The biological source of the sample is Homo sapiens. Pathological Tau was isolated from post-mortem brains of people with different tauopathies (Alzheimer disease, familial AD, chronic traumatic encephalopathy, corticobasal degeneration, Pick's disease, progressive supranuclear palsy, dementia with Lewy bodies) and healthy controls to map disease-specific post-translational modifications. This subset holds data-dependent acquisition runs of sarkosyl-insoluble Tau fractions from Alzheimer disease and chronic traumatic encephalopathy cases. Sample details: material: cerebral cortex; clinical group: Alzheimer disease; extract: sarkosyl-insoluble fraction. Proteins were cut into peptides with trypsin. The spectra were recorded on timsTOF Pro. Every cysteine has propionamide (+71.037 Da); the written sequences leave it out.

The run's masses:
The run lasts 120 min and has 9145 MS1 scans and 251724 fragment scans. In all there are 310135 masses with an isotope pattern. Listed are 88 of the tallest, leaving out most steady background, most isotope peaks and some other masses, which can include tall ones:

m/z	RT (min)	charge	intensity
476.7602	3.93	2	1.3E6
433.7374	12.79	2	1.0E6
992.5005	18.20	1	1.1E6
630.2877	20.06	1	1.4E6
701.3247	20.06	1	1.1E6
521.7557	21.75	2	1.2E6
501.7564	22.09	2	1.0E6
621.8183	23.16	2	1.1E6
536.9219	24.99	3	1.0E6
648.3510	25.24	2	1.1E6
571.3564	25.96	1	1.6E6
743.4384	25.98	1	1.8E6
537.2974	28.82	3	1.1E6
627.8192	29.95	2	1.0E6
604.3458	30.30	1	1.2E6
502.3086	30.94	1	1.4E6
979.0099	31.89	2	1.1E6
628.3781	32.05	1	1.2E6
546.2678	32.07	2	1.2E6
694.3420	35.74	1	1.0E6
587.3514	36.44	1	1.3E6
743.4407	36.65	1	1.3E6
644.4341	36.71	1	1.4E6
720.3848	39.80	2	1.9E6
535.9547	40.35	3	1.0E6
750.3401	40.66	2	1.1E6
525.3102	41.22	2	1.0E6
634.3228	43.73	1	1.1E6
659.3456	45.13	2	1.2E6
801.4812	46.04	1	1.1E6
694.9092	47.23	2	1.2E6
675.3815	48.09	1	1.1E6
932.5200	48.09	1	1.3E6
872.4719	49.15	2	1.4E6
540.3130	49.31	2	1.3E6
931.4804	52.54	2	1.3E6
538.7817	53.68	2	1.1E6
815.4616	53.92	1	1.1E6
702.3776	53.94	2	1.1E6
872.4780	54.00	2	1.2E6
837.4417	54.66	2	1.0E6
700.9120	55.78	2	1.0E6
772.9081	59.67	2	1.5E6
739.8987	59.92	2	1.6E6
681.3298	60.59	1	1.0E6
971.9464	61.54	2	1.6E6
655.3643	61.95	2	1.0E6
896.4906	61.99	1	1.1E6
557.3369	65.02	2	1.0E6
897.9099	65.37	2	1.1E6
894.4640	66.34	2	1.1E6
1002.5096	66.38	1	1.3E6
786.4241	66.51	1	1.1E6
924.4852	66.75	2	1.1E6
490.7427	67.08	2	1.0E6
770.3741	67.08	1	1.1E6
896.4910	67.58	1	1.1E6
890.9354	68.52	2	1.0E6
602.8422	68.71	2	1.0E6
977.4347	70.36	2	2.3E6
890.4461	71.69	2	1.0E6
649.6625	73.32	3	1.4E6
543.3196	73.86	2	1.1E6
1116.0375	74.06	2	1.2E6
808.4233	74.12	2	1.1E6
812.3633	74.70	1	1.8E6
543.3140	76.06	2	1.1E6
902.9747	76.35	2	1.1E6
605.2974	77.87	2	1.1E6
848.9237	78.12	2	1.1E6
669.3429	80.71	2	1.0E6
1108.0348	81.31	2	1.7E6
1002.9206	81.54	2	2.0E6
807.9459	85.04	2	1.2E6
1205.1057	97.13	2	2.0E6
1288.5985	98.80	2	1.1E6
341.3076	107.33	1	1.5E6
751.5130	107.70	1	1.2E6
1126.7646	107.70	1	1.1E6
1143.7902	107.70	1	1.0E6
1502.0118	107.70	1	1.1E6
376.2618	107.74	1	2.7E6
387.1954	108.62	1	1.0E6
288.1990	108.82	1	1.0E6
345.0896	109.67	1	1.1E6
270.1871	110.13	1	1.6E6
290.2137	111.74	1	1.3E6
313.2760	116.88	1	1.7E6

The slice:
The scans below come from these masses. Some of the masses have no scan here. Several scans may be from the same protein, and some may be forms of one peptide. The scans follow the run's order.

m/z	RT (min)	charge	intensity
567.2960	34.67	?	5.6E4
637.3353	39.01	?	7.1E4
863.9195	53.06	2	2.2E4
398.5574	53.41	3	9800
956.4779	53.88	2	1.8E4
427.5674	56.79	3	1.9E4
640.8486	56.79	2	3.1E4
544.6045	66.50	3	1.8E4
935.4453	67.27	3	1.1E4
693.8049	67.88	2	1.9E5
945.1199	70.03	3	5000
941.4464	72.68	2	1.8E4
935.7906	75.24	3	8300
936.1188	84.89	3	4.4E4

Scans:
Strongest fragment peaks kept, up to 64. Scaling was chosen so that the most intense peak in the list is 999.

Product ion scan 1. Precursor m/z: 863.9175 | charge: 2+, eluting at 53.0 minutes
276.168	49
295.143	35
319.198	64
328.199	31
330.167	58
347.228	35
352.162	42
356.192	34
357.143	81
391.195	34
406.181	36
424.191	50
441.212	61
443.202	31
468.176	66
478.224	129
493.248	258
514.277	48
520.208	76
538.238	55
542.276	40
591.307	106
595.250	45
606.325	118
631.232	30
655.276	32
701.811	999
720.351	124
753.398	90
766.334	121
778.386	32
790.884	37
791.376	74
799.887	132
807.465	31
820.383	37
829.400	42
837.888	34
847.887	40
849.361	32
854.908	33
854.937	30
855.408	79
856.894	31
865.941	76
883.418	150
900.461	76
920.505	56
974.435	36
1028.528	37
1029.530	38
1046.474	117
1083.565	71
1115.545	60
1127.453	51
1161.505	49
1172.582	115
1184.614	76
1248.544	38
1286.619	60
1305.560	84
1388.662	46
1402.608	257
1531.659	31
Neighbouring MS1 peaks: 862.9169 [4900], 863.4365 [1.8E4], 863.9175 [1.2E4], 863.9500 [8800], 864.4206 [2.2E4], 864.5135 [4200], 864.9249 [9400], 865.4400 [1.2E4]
Fragment annotation:
  319.198 y3 +TAK
  493.248 y4 +C
  606.325 y5 +I
  753.398 y6 +F
  900.461 y7 +F
  1028.528 y8 +Q
  1115.545 y9 +S
  1172.582 y10 +G
  1286.619 y11 +N
  799.887 y14++ +PNT
  441.212 b5
  974.435 b10
  790.884 y14-H2O++
  791.376 y14-NH3++
  595.250 b7-NH3
  854.908 parent-H2O++
  855.408 parent-NH3++
  1029.530 y8 M+1
Candidates:
1) AGPNTNGSQFFICTAK, probability 99%
Protein: Peptidyl-prolyl cis-trans isomerase A (PPIA, P62937) (or a close relative)

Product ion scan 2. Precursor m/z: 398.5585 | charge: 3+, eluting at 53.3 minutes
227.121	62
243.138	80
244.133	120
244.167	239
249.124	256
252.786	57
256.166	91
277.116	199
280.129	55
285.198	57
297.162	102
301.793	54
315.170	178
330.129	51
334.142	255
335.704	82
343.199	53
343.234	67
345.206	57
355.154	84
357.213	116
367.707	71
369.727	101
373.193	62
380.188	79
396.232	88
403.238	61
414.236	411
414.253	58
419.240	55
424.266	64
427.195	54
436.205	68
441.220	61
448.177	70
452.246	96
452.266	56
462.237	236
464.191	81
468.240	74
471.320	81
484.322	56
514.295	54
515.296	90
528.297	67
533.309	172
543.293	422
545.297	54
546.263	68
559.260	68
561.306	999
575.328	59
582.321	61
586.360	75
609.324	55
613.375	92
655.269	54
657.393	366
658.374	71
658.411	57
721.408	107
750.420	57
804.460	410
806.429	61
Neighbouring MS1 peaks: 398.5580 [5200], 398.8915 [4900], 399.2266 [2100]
Fragment annotation:
  244.167 y2 +PK
  343.234 y3 +V
  471.320 y4 +K
  586.360 y5 +D
  657.393 y6 +A
  804.460 y7 +F
  277.116 b2 +FE
  249.124 a2
  334.142 int(FAD)
  343.199 int(DKV)
  414.236 int(ADKV)
  462.237 int(FADK)
Candidates:
1) FELFADKVPK, probability 99%
Protein: Peptidyl-prolyl cis-trans isomerase A (PPIA, P62937)

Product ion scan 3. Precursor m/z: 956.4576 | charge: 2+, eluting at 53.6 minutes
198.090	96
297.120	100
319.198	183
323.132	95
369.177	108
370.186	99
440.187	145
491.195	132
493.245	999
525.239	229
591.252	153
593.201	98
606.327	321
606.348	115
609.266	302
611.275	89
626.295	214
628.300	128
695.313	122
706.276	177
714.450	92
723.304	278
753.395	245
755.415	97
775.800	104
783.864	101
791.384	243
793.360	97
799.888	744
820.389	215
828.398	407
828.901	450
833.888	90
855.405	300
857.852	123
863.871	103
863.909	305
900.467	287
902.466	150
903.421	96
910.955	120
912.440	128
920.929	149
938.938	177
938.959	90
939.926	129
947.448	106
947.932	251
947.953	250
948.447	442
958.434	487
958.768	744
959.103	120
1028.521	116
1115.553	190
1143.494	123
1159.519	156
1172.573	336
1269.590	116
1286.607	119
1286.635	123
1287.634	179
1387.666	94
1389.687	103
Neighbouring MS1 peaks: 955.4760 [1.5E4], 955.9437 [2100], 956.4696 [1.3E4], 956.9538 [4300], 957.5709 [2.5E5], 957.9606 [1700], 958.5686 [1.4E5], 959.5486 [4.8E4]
Against scan 1, the neutral mass is about 185.08 Da heavier. The peaks in common include scan 1's y5, y6, y7, y8, y9, y10, y11 and y14++. Shifted by that mass: scan 1's b5 to 626.295 (b7 here), b10 to 1159.519 (b12 here).
Fragment annotation:
  319.198 y3 +TAK
  493.245 y4 +C
  606.327 y5 +I
  753.395 y6 +F
  900.467 y7 +F
  1028.521 y8 +Q
  1115.553 y9 +S
  1172.573 y10 +G
  1286.607 y11 +N
  1387.666 y12 +T
  799.888 y14++ +PN
  828.398 y15++ +G
  863.909 y16++ +A
  920.929 y17++ +N
  525.239 b6
  626.295 b7 +T
  1159.519 b12
  1269.590 y11-NH3
  791.384 y14-NH3++
  855.405 y16-NH3++
  912.440 y17-NH3++
  297.120 b4-NH3
  609.266 b7-NH3
  723.304 b8-NH3
  947.448 parent-H2O++
  947.932 parent-NH3++
  828.901 y15++ M+1
Candidates:
1) ANAGPNTNGSQFFICTAK, probability 99%
Protein: Peptidyl-prolyl cis-trans isomerase A (PPIA, P62937) (or a close relative)

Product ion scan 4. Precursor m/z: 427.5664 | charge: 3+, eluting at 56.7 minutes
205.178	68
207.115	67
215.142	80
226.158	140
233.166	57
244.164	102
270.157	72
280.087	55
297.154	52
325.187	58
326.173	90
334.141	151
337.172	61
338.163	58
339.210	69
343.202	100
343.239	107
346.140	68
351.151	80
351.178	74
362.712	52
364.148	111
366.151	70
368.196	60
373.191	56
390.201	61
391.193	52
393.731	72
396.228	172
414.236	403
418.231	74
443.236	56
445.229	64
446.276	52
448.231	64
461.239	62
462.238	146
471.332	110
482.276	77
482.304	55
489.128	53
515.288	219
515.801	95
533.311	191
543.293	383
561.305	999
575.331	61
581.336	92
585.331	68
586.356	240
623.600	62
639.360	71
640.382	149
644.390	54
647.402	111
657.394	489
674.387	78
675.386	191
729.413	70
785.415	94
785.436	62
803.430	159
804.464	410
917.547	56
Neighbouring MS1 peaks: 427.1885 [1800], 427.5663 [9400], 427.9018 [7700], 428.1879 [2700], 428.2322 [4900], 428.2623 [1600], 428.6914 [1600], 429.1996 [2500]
Relative to scan 2, this peptide measures about 87.02 Da heavier. The peaks in common include that scan's y2, y3, y4, y5, y6 and y7. Shifted by that mass: that scan's b2 to 364.148 (b3 here).
Fragment annotation:
  244.164 y2 +PK
  343.239 y3 +V
  471.332 y4 +K
  586.356 y5 +D
  657.394 y6 +A
  804.464 y7 +F
  917.547 y8 +L
  364.148 b3 +SFE
  226.158 y2-H2O
  393.731 y7-H2O++
  515.288 y9-NH3++
  346.140 b3-H2O
  207.115 a2
  334.141 int(FAD)
  390.201 int(FEL)
  414.236 int(ADKV)
  461.239 int(ELFA)
  462.238 int(FADK)
Candidates:
1) SFELFADKVPK, probability 99%
Protein: Peptidyl-prolyl cis-trans isomerase A (PPIA, P62937)

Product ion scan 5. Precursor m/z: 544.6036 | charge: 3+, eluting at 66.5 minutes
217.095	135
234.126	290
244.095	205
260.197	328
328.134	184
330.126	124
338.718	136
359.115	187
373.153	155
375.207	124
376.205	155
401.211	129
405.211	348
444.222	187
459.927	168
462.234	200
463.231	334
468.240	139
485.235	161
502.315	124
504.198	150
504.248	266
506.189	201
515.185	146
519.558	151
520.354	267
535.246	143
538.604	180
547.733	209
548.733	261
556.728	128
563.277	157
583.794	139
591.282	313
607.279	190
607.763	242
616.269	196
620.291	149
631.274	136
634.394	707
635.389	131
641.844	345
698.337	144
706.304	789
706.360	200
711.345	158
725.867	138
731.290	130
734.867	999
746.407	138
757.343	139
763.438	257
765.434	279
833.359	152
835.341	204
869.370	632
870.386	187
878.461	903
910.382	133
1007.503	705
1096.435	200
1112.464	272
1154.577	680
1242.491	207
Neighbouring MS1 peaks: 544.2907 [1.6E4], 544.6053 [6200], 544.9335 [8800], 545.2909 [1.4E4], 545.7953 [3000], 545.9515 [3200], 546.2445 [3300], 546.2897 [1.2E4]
Fragment annotation:
  260.197 y2 +LK
  520.354 y4 +FI
  634.394 y5 +N
  763.438 y6 +E
  878.461 y7 +D
  1007.503 y8 +E
  504.248 y8++
  1154.577 y9 +F
  641.844 y10++ +K
  706.360 y11++ +E
  734.867 y12++ +G
  869.370 b7
  1112.464 b9 +EN
  556.728 b9++
  746.407 y6-NH3
  725.867 y12-H2O++
  607.279 b5-H2O
  547.733 b9-H2O++
  1242.491 b10-NH3
  538.604 parent-H2O+++
  244.095 int(EN)
  405.211 int(EKF)
  462.234 int(GEKF)
  506.189 int(DENF)
Candidates:
1) YGEKFEDENFILK, probability 99%
Protein: Peptidyl-prolyl cis-trans isomerase A (PPIA, P62937)

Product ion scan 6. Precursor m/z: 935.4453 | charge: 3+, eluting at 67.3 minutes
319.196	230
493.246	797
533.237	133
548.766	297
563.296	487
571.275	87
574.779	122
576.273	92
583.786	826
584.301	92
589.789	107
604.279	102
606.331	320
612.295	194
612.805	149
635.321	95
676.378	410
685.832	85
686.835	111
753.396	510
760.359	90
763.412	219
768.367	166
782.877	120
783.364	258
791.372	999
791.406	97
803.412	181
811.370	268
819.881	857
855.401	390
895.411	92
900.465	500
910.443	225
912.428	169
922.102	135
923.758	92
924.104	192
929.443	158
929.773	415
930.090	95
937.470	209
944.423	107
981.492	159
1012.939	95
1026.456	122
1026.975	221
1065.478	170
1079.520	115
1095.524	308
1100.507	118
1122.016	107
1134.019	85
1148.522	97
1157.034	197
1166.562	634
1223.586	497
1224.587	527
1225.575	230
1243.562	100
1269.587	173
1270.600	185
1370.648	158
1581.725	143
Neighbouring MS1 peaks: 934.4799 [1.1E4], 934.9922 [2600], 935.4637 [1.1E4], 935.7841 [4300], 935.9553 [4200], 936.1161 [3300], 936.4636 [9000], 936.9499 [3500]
Fragment annotation:
  319.196 y3 +TAK
  493.246 y4 +C
  606.331 y5 +I
  753.396 y6 +F
  900.465 y7 +F
  1269.587 y11
  1370.648 y12 +T
  685.832 y12++
  1581.725 y14 +PN
  791.372 y14++
  819.881 y15++ +G
  855.401 y16++ +A
  912.428 y17++ +N
  563.296 b6
  676.378 b7 +L
  763.412 b8 +S
  910.443 b9 +M(+15.99)
  981.492 b10 +A
  1095.524 b11 +N
  1166.562 b12 +A
  583.786 b12++
  1223.586 b13 +G
  612.295 b13++
  768.367 b16++ +PNT
  1026.456 b21++
  1243.562 b24++ +FIC
  811.370 y15-NH3++
  1012.939 y19-NH3++
  574.779 b12-H2O++
  944.423 b20-NH3++
  929.443 parent-H2O+++
  929.773 parent-NH3+++
  1224.587 b13 M+1
  1270.600 y11 M+1
Candidates:
1) HTGPGILSM(+15.99)ANAGPNTN(-17.03)GSQFFICTAK, probability 45%
2) HTGPGILSM(+15.99)ANAGPNTNGSQ(-17.03)FFICTAK, probability 30%
Protein: Peptidyl-prolyl cis-trans isomerase A (PPIA, P62937), if the peptide is right

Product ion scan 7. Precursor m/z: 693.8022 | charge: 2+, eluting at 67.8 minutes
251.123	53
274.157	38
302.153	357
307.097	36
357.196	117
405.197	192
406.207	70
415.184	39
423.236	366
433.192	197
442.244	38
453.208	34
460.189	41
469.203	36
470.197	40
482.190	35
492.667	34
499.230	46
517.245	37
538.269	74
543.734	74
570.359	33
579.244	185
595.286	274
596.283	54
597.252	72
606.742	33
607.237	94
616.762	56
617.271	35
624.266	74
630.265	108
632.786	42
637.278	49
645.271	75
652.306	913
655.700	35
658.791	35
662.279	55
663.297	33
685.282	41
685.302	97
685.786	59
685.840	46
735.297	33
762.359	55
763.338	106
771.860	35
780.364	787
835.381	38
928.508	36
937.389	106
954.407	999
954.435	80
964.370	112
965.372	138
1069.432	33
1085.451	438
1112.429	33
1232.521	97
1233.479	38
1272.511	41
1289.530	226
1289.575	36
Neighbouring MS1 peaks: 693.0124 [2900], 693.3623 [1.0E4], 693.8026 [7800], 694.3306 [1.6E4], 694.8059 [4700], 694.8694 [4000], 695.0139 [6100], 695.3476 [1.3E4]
Fragment annotation:
  423.236 y3 +FTR
  538.269 y4 +D
  595.286 y5 +G
  652.306 y6 +G
  780.364 y7 +Q
  954.407 y8 +C
  1085.451 y9 +M
  1232.521 y10 +F
  616.762 y10++
  1289.530 y11 +G
  645.271 y11++
  302.153 b3 +PGF
  433.192 b4 +M
  607.237 b5 +C
  735.297 b6 +Q
  964.370 b9 +GGD
  406.207 y3-NH3
  762.359 y7-H2O
  763.338 y7-NH3
  937.389 y8-NH3
  469.203 y8-NH3++
  1272.511 y11-NH3
  415.184 b4-H2O
  274.157 a3
  405.197 a4
  579.244 a5
  685.282 parent-NH3++
  685.786 parent-NH3++ M+1
Candidates:
1) PGFMCQGGDFTR, probability 99%
Protein: Peptidyl-prolyl cis-trans isomerase A (PPIA, P62937) (or a close relative)

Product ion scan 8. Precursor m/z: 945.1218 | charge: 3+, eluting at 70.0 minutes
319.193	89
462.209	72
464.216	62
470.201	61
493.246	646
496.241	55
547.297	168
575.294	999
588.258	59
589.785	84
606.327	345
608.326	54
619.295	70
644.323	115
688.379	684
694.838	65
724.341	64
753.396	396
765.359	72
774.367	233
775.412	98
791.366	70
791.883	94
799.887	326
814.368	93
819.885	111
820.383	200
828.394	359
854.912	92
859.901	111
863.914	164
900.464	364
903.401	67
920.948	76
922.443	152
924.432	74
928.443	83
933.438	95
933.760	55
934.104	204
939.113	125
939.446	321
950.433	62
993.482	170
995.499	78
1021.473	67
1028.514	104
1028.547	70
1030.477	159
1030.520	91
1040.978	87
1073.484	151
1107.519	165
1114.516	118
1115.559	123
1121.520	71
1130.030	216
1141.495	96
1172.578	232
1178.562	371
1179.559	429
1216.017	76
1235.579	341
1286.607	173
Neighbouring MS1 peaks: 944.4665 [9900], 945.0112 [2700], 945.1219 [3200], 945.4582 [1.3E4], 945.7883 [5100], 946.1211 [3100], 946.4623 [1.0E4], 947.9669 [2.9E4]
Fragment annotation:
  319.193 y3 +TAK
  493.246 y4 +C
  606.327 y5 +I
  753.396 y6 +F
  900.464 y7 +F
  1028.514 y8 +Q
  1115.559 y9 +S
  1172.578 y10 +G
  1286.607 y11 +N
  799.887 y14++ +PNT
  828.394 y15++ +G
  863.914 y16++ +A
  920.948 y17++ +N
  922.443 b9
  993.482 b10 +A
  1107.519 b11 +N
  1178.562 b12 +A
  589.785 b12++
  1235.579 b13 +G
  774.367 b16++ +PNT
  859.901 b18++ +NG
  1040.978 b21++ +SQF
  1114.516 b22++ +F
  791.366 y14-NH3++
  819.885 y15-NH3++
  854.912 y16-H2O++
  765.359 b16-H2O++
  939.113 parent-H2O+++
  939.446 parent-NH3+++
  820.383 y15-NH3++ M+1
  1179.559 b12 M+1
Candidates:
1) HTGPGILS(+27.99)MANAGPNTNGSQFFICTAK, probability 40%
2) HT(+27.99)GPGILSMANAGPNTNGSQFFICTAK, probability 15%
Protein: Peptidyl-prolyl cis-trans isomerase A (PPIA, P62937), if the peptide is right

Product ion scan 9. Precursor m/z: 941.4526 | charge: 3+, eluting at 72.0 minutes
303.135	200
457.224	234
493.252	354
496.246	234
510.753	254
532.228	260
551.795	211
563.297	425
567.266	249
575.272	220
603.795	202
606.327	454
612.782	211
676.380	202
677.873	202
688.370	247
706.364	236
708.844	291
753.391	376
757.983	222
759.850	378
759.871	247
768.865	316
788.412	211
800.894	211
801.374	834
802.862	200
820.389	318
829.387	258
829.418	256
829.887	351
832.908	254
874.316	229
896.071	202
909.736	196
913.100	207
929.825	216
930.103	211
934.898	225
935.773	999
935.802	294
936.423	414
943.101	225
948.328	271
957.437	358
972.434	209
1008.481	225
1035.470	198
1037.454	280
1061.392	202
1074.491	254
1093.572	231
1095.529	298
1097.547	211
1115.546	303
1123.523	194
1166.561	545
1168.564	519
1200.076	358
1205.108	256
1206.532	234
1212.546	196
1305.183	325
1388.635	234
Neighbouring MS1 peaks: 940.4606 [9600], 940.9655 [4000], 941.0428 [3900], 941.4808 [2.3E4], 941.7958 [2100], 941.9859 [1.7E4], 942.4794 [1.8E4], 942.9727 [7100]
Relative to scan 3, this peptide measures about 910.44 Da heavier. Recurring here: scan 3's y4, y5, y6 and y9.
Fragment annotation:
  493.252 y4
  606.327 y5 +I
  753.391 y6 +F
  1115.546 y9 +SQF
  1388.635 y12 +TN(+0.98)G
  563.297 b6
  676.380 b7 +L
  1095.529 b11
  1166.561 b12 +A
  1035.470 b21++
  1097.547 y9-H2O
  820.389 y15-NH3++
  575.272 b12-NH3++
  708.844 b15-H2O++
  759.850 b16-NH3++
  935.773 parent-NH3+++
Candidates:
1) HTGPGILSM(+15.99)ANAGPNTN(+0.98)GSQFFICTAK, probability 60%
2) HTGPGILSM(+15.99)ANAGPN(+0.98)TNGSQFFICTAK, probability 20%
Protein: Peptidyl-prolyl cis-trans isomerase A (PPIA, P62937), if the peptide is right

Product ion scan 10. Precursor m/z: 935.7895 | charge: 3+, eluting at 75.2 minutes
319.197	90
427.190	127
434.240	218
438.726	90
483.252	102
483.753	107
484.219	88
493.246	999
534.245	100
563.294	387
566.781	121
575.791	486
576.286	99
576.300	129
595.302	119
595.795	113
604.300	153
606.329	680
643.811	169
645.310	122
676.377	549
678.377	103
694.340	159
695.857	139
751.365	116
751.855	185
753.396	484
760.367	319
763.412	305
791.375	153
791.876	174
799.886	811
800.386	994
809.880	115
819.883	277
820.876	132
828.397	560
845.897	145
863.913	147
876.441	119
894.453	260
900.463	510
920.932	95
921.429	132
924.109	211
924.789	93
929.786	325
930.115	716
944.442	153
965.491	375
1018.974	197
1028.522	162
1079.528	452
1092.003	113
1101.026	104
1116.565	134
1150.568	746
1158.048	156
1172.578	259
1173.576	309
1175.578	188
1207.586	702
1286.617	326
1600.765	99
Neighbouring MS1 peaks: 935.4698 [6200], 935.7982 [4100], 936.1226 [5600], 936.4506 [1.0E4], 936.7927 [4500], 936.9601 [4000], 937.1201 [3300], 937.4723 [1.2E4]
Against scan 3, the neutral mass is about 893.45 Da heavier. Recurring here: scan 3's y7, y8, y10, y11, y14++, y15++, y16++ and y17++.
Fragment annotation:
  319.197 y3 +TAK
  493.246 y4 +C
  606.329 y5 +I
  753.396 y6 +F
  900.463 y7 +F
  1028.522 y8 +Q
  1172.578 y10 +GS
  1286.617 y11 +N
  643.811 y11++
  694.340 y12++ +T
  751.365 y13++ +N
  799.886 y14++ +P
  828.397 y15++ +G
  863.913 y16++ +A
  920.932 y17++ +N
  563.294 b6
  676.377 b7 +L
  763.412 b8 +S
  894.453 b9 +M
  965.491 b10 +A
  483.252 b10++
  1079.528 b11 +N
  1150.568 b12 +A
  575.791 b12++
  1207.586 b13 +G
  604.300 b13++
  760.367 b16++ +PNT
  845.897 b18++ +NG
  791.375 y14-NH3++
  819.883 y15-NH3++
  876.441 b9-H2O
  438.726 b9-H2O++
  566.781 b12-H2O++
  595.302 b13-H2O++
  595.795 b13-NH3++
  751.855 b16-NH3++
  944.442 b20-H2O++
  1092.003 b22-NH3++
  929.786 parent-H2O+++
  930.115 parent-NH3+++
  484.219 int(PNTNG)
  483.753 b10++ M+1
  791.876 y14-NH3++ M+1
  800.386 y14++ M+1
  921.429 y17++ M+1
  1173.576 y10 M+1
Candidates:
1) HTGPGILSMANAGPNTNGSQFFICTAK, probability 99%
Protein: Peptidyl-prolyl cis-trans isomerase A (PPIA, P62937)

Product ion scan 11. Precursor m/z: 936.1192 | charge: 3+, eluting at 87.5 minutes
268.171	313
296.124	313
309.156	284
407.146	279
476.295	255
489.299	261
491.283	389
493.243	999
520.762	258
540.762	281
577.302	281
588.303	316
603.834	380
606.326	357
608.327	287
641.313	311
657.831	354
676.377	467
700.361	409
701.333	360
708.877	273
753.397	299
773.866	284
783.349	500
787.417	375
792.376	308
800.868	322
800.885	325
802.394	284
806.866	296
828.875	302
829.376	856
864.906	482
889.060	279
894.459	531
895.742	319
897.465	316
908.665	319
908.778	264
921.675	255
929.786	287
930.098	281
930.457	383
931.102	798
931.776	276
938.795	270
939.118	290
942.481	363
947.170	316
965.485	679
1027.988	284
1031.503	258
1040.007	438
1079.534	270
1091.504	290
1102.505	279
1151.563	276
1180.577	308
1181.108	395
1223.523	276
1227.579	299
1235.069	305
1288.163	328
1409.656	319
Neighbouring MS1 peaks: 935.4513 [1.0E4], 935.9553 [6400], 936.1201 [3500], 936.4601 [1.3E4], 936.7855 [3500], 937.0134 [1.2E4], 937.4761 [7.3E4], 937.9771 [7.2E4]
Against scan 10, this peptide measures about 0.99 Da heavier. The peaks in common include scan 10's b7, b9, b10, b11, y4, y5 and y6. Moved by the same mass, divided by the ion's charge: that scan's y15++ to 828.875.
Fragment annotation:
  493.243 y4
  606.326 y5 +I
  753.397 y6 +F
  828.875 y15++
  676.377 b7
  894.459 b9 +SM
  965.485 b10 +A
  1079.534 b11 +N
  701.333 b15-NH3++
  930.098 parent-H2O+++
Candidates:
1) HTGPGILSMANAGPNTN(+0.98)GSQFFICTAK, probability 50%
2) HTGPGILSMAN(+0.98)AGPNTNGSQFFICTAK, probability 10%
3) HTGPGILSMANAGPN(+0.98)TNGSQFFICTAK, probability 10%
4) HTGPGILSMANAGPNTNGSQFFICTAK with an M+1 precursor, probability 5%
Protein: Peptidyl-prolyl cis-trans isomerase A (PPIA, P62937)

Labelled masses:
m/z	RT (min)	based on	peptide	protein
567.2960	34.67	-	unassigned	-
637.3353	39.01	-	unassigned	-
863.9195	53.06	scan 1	AGPNTNGSQFFICTAK	PPIA (or a close relative)
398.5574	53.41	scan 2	FELFADKVPK	PPIA
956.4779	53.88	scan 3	ANAGPNTNGSQFFICTAK	PPIA (or a close relative)
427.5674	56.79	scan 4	SFELFADKVPK	PPIA
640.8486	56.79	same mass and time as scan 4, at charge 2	SFELFADKVPK	PPIA
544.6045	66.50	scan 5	YGEKFEDENFILK	PPIA
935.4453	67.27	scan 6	HTGPGILSM(+15.99)ANAGPNTN(-17.03)GSQFFICTAK (only a guess)	PPIA, if the peptide is right
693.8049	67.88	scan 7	PGFMCQGGDFTR	PPIA (or a close relative)
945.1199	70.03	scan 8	HTGPGILS(+27.99)MANAGPNTNGSQFFICTAK (only a guess)	PPIA, if the peptide is right
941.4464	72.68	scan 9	HTGPGILSM(+15.99)ANAGPNTN(+0.98)GSQFFICTAK (uncertain)	PPIA, if the peptide is right
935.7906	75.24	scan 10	HTGPGILSMANAGPNTNGSQFFICTAK	PPIA
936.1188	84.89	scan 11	HTGPGILSMANAGPNTN(+0.98)GSQFFICTAK (modification uncertain)	PPIA

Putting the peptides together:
- Scans 1, 2, 3, 4, 5, 7, 10 and 11: 7 peptides of Peptidyl-prolyl cis-trans isomerase A (PPIA, P62937). These scans cover residues 21-31, 58-69 and 79-118 of its 165 residues. 3 of the peptides could also come from a close relative. Scans 6, 8 and 9 may belong here too.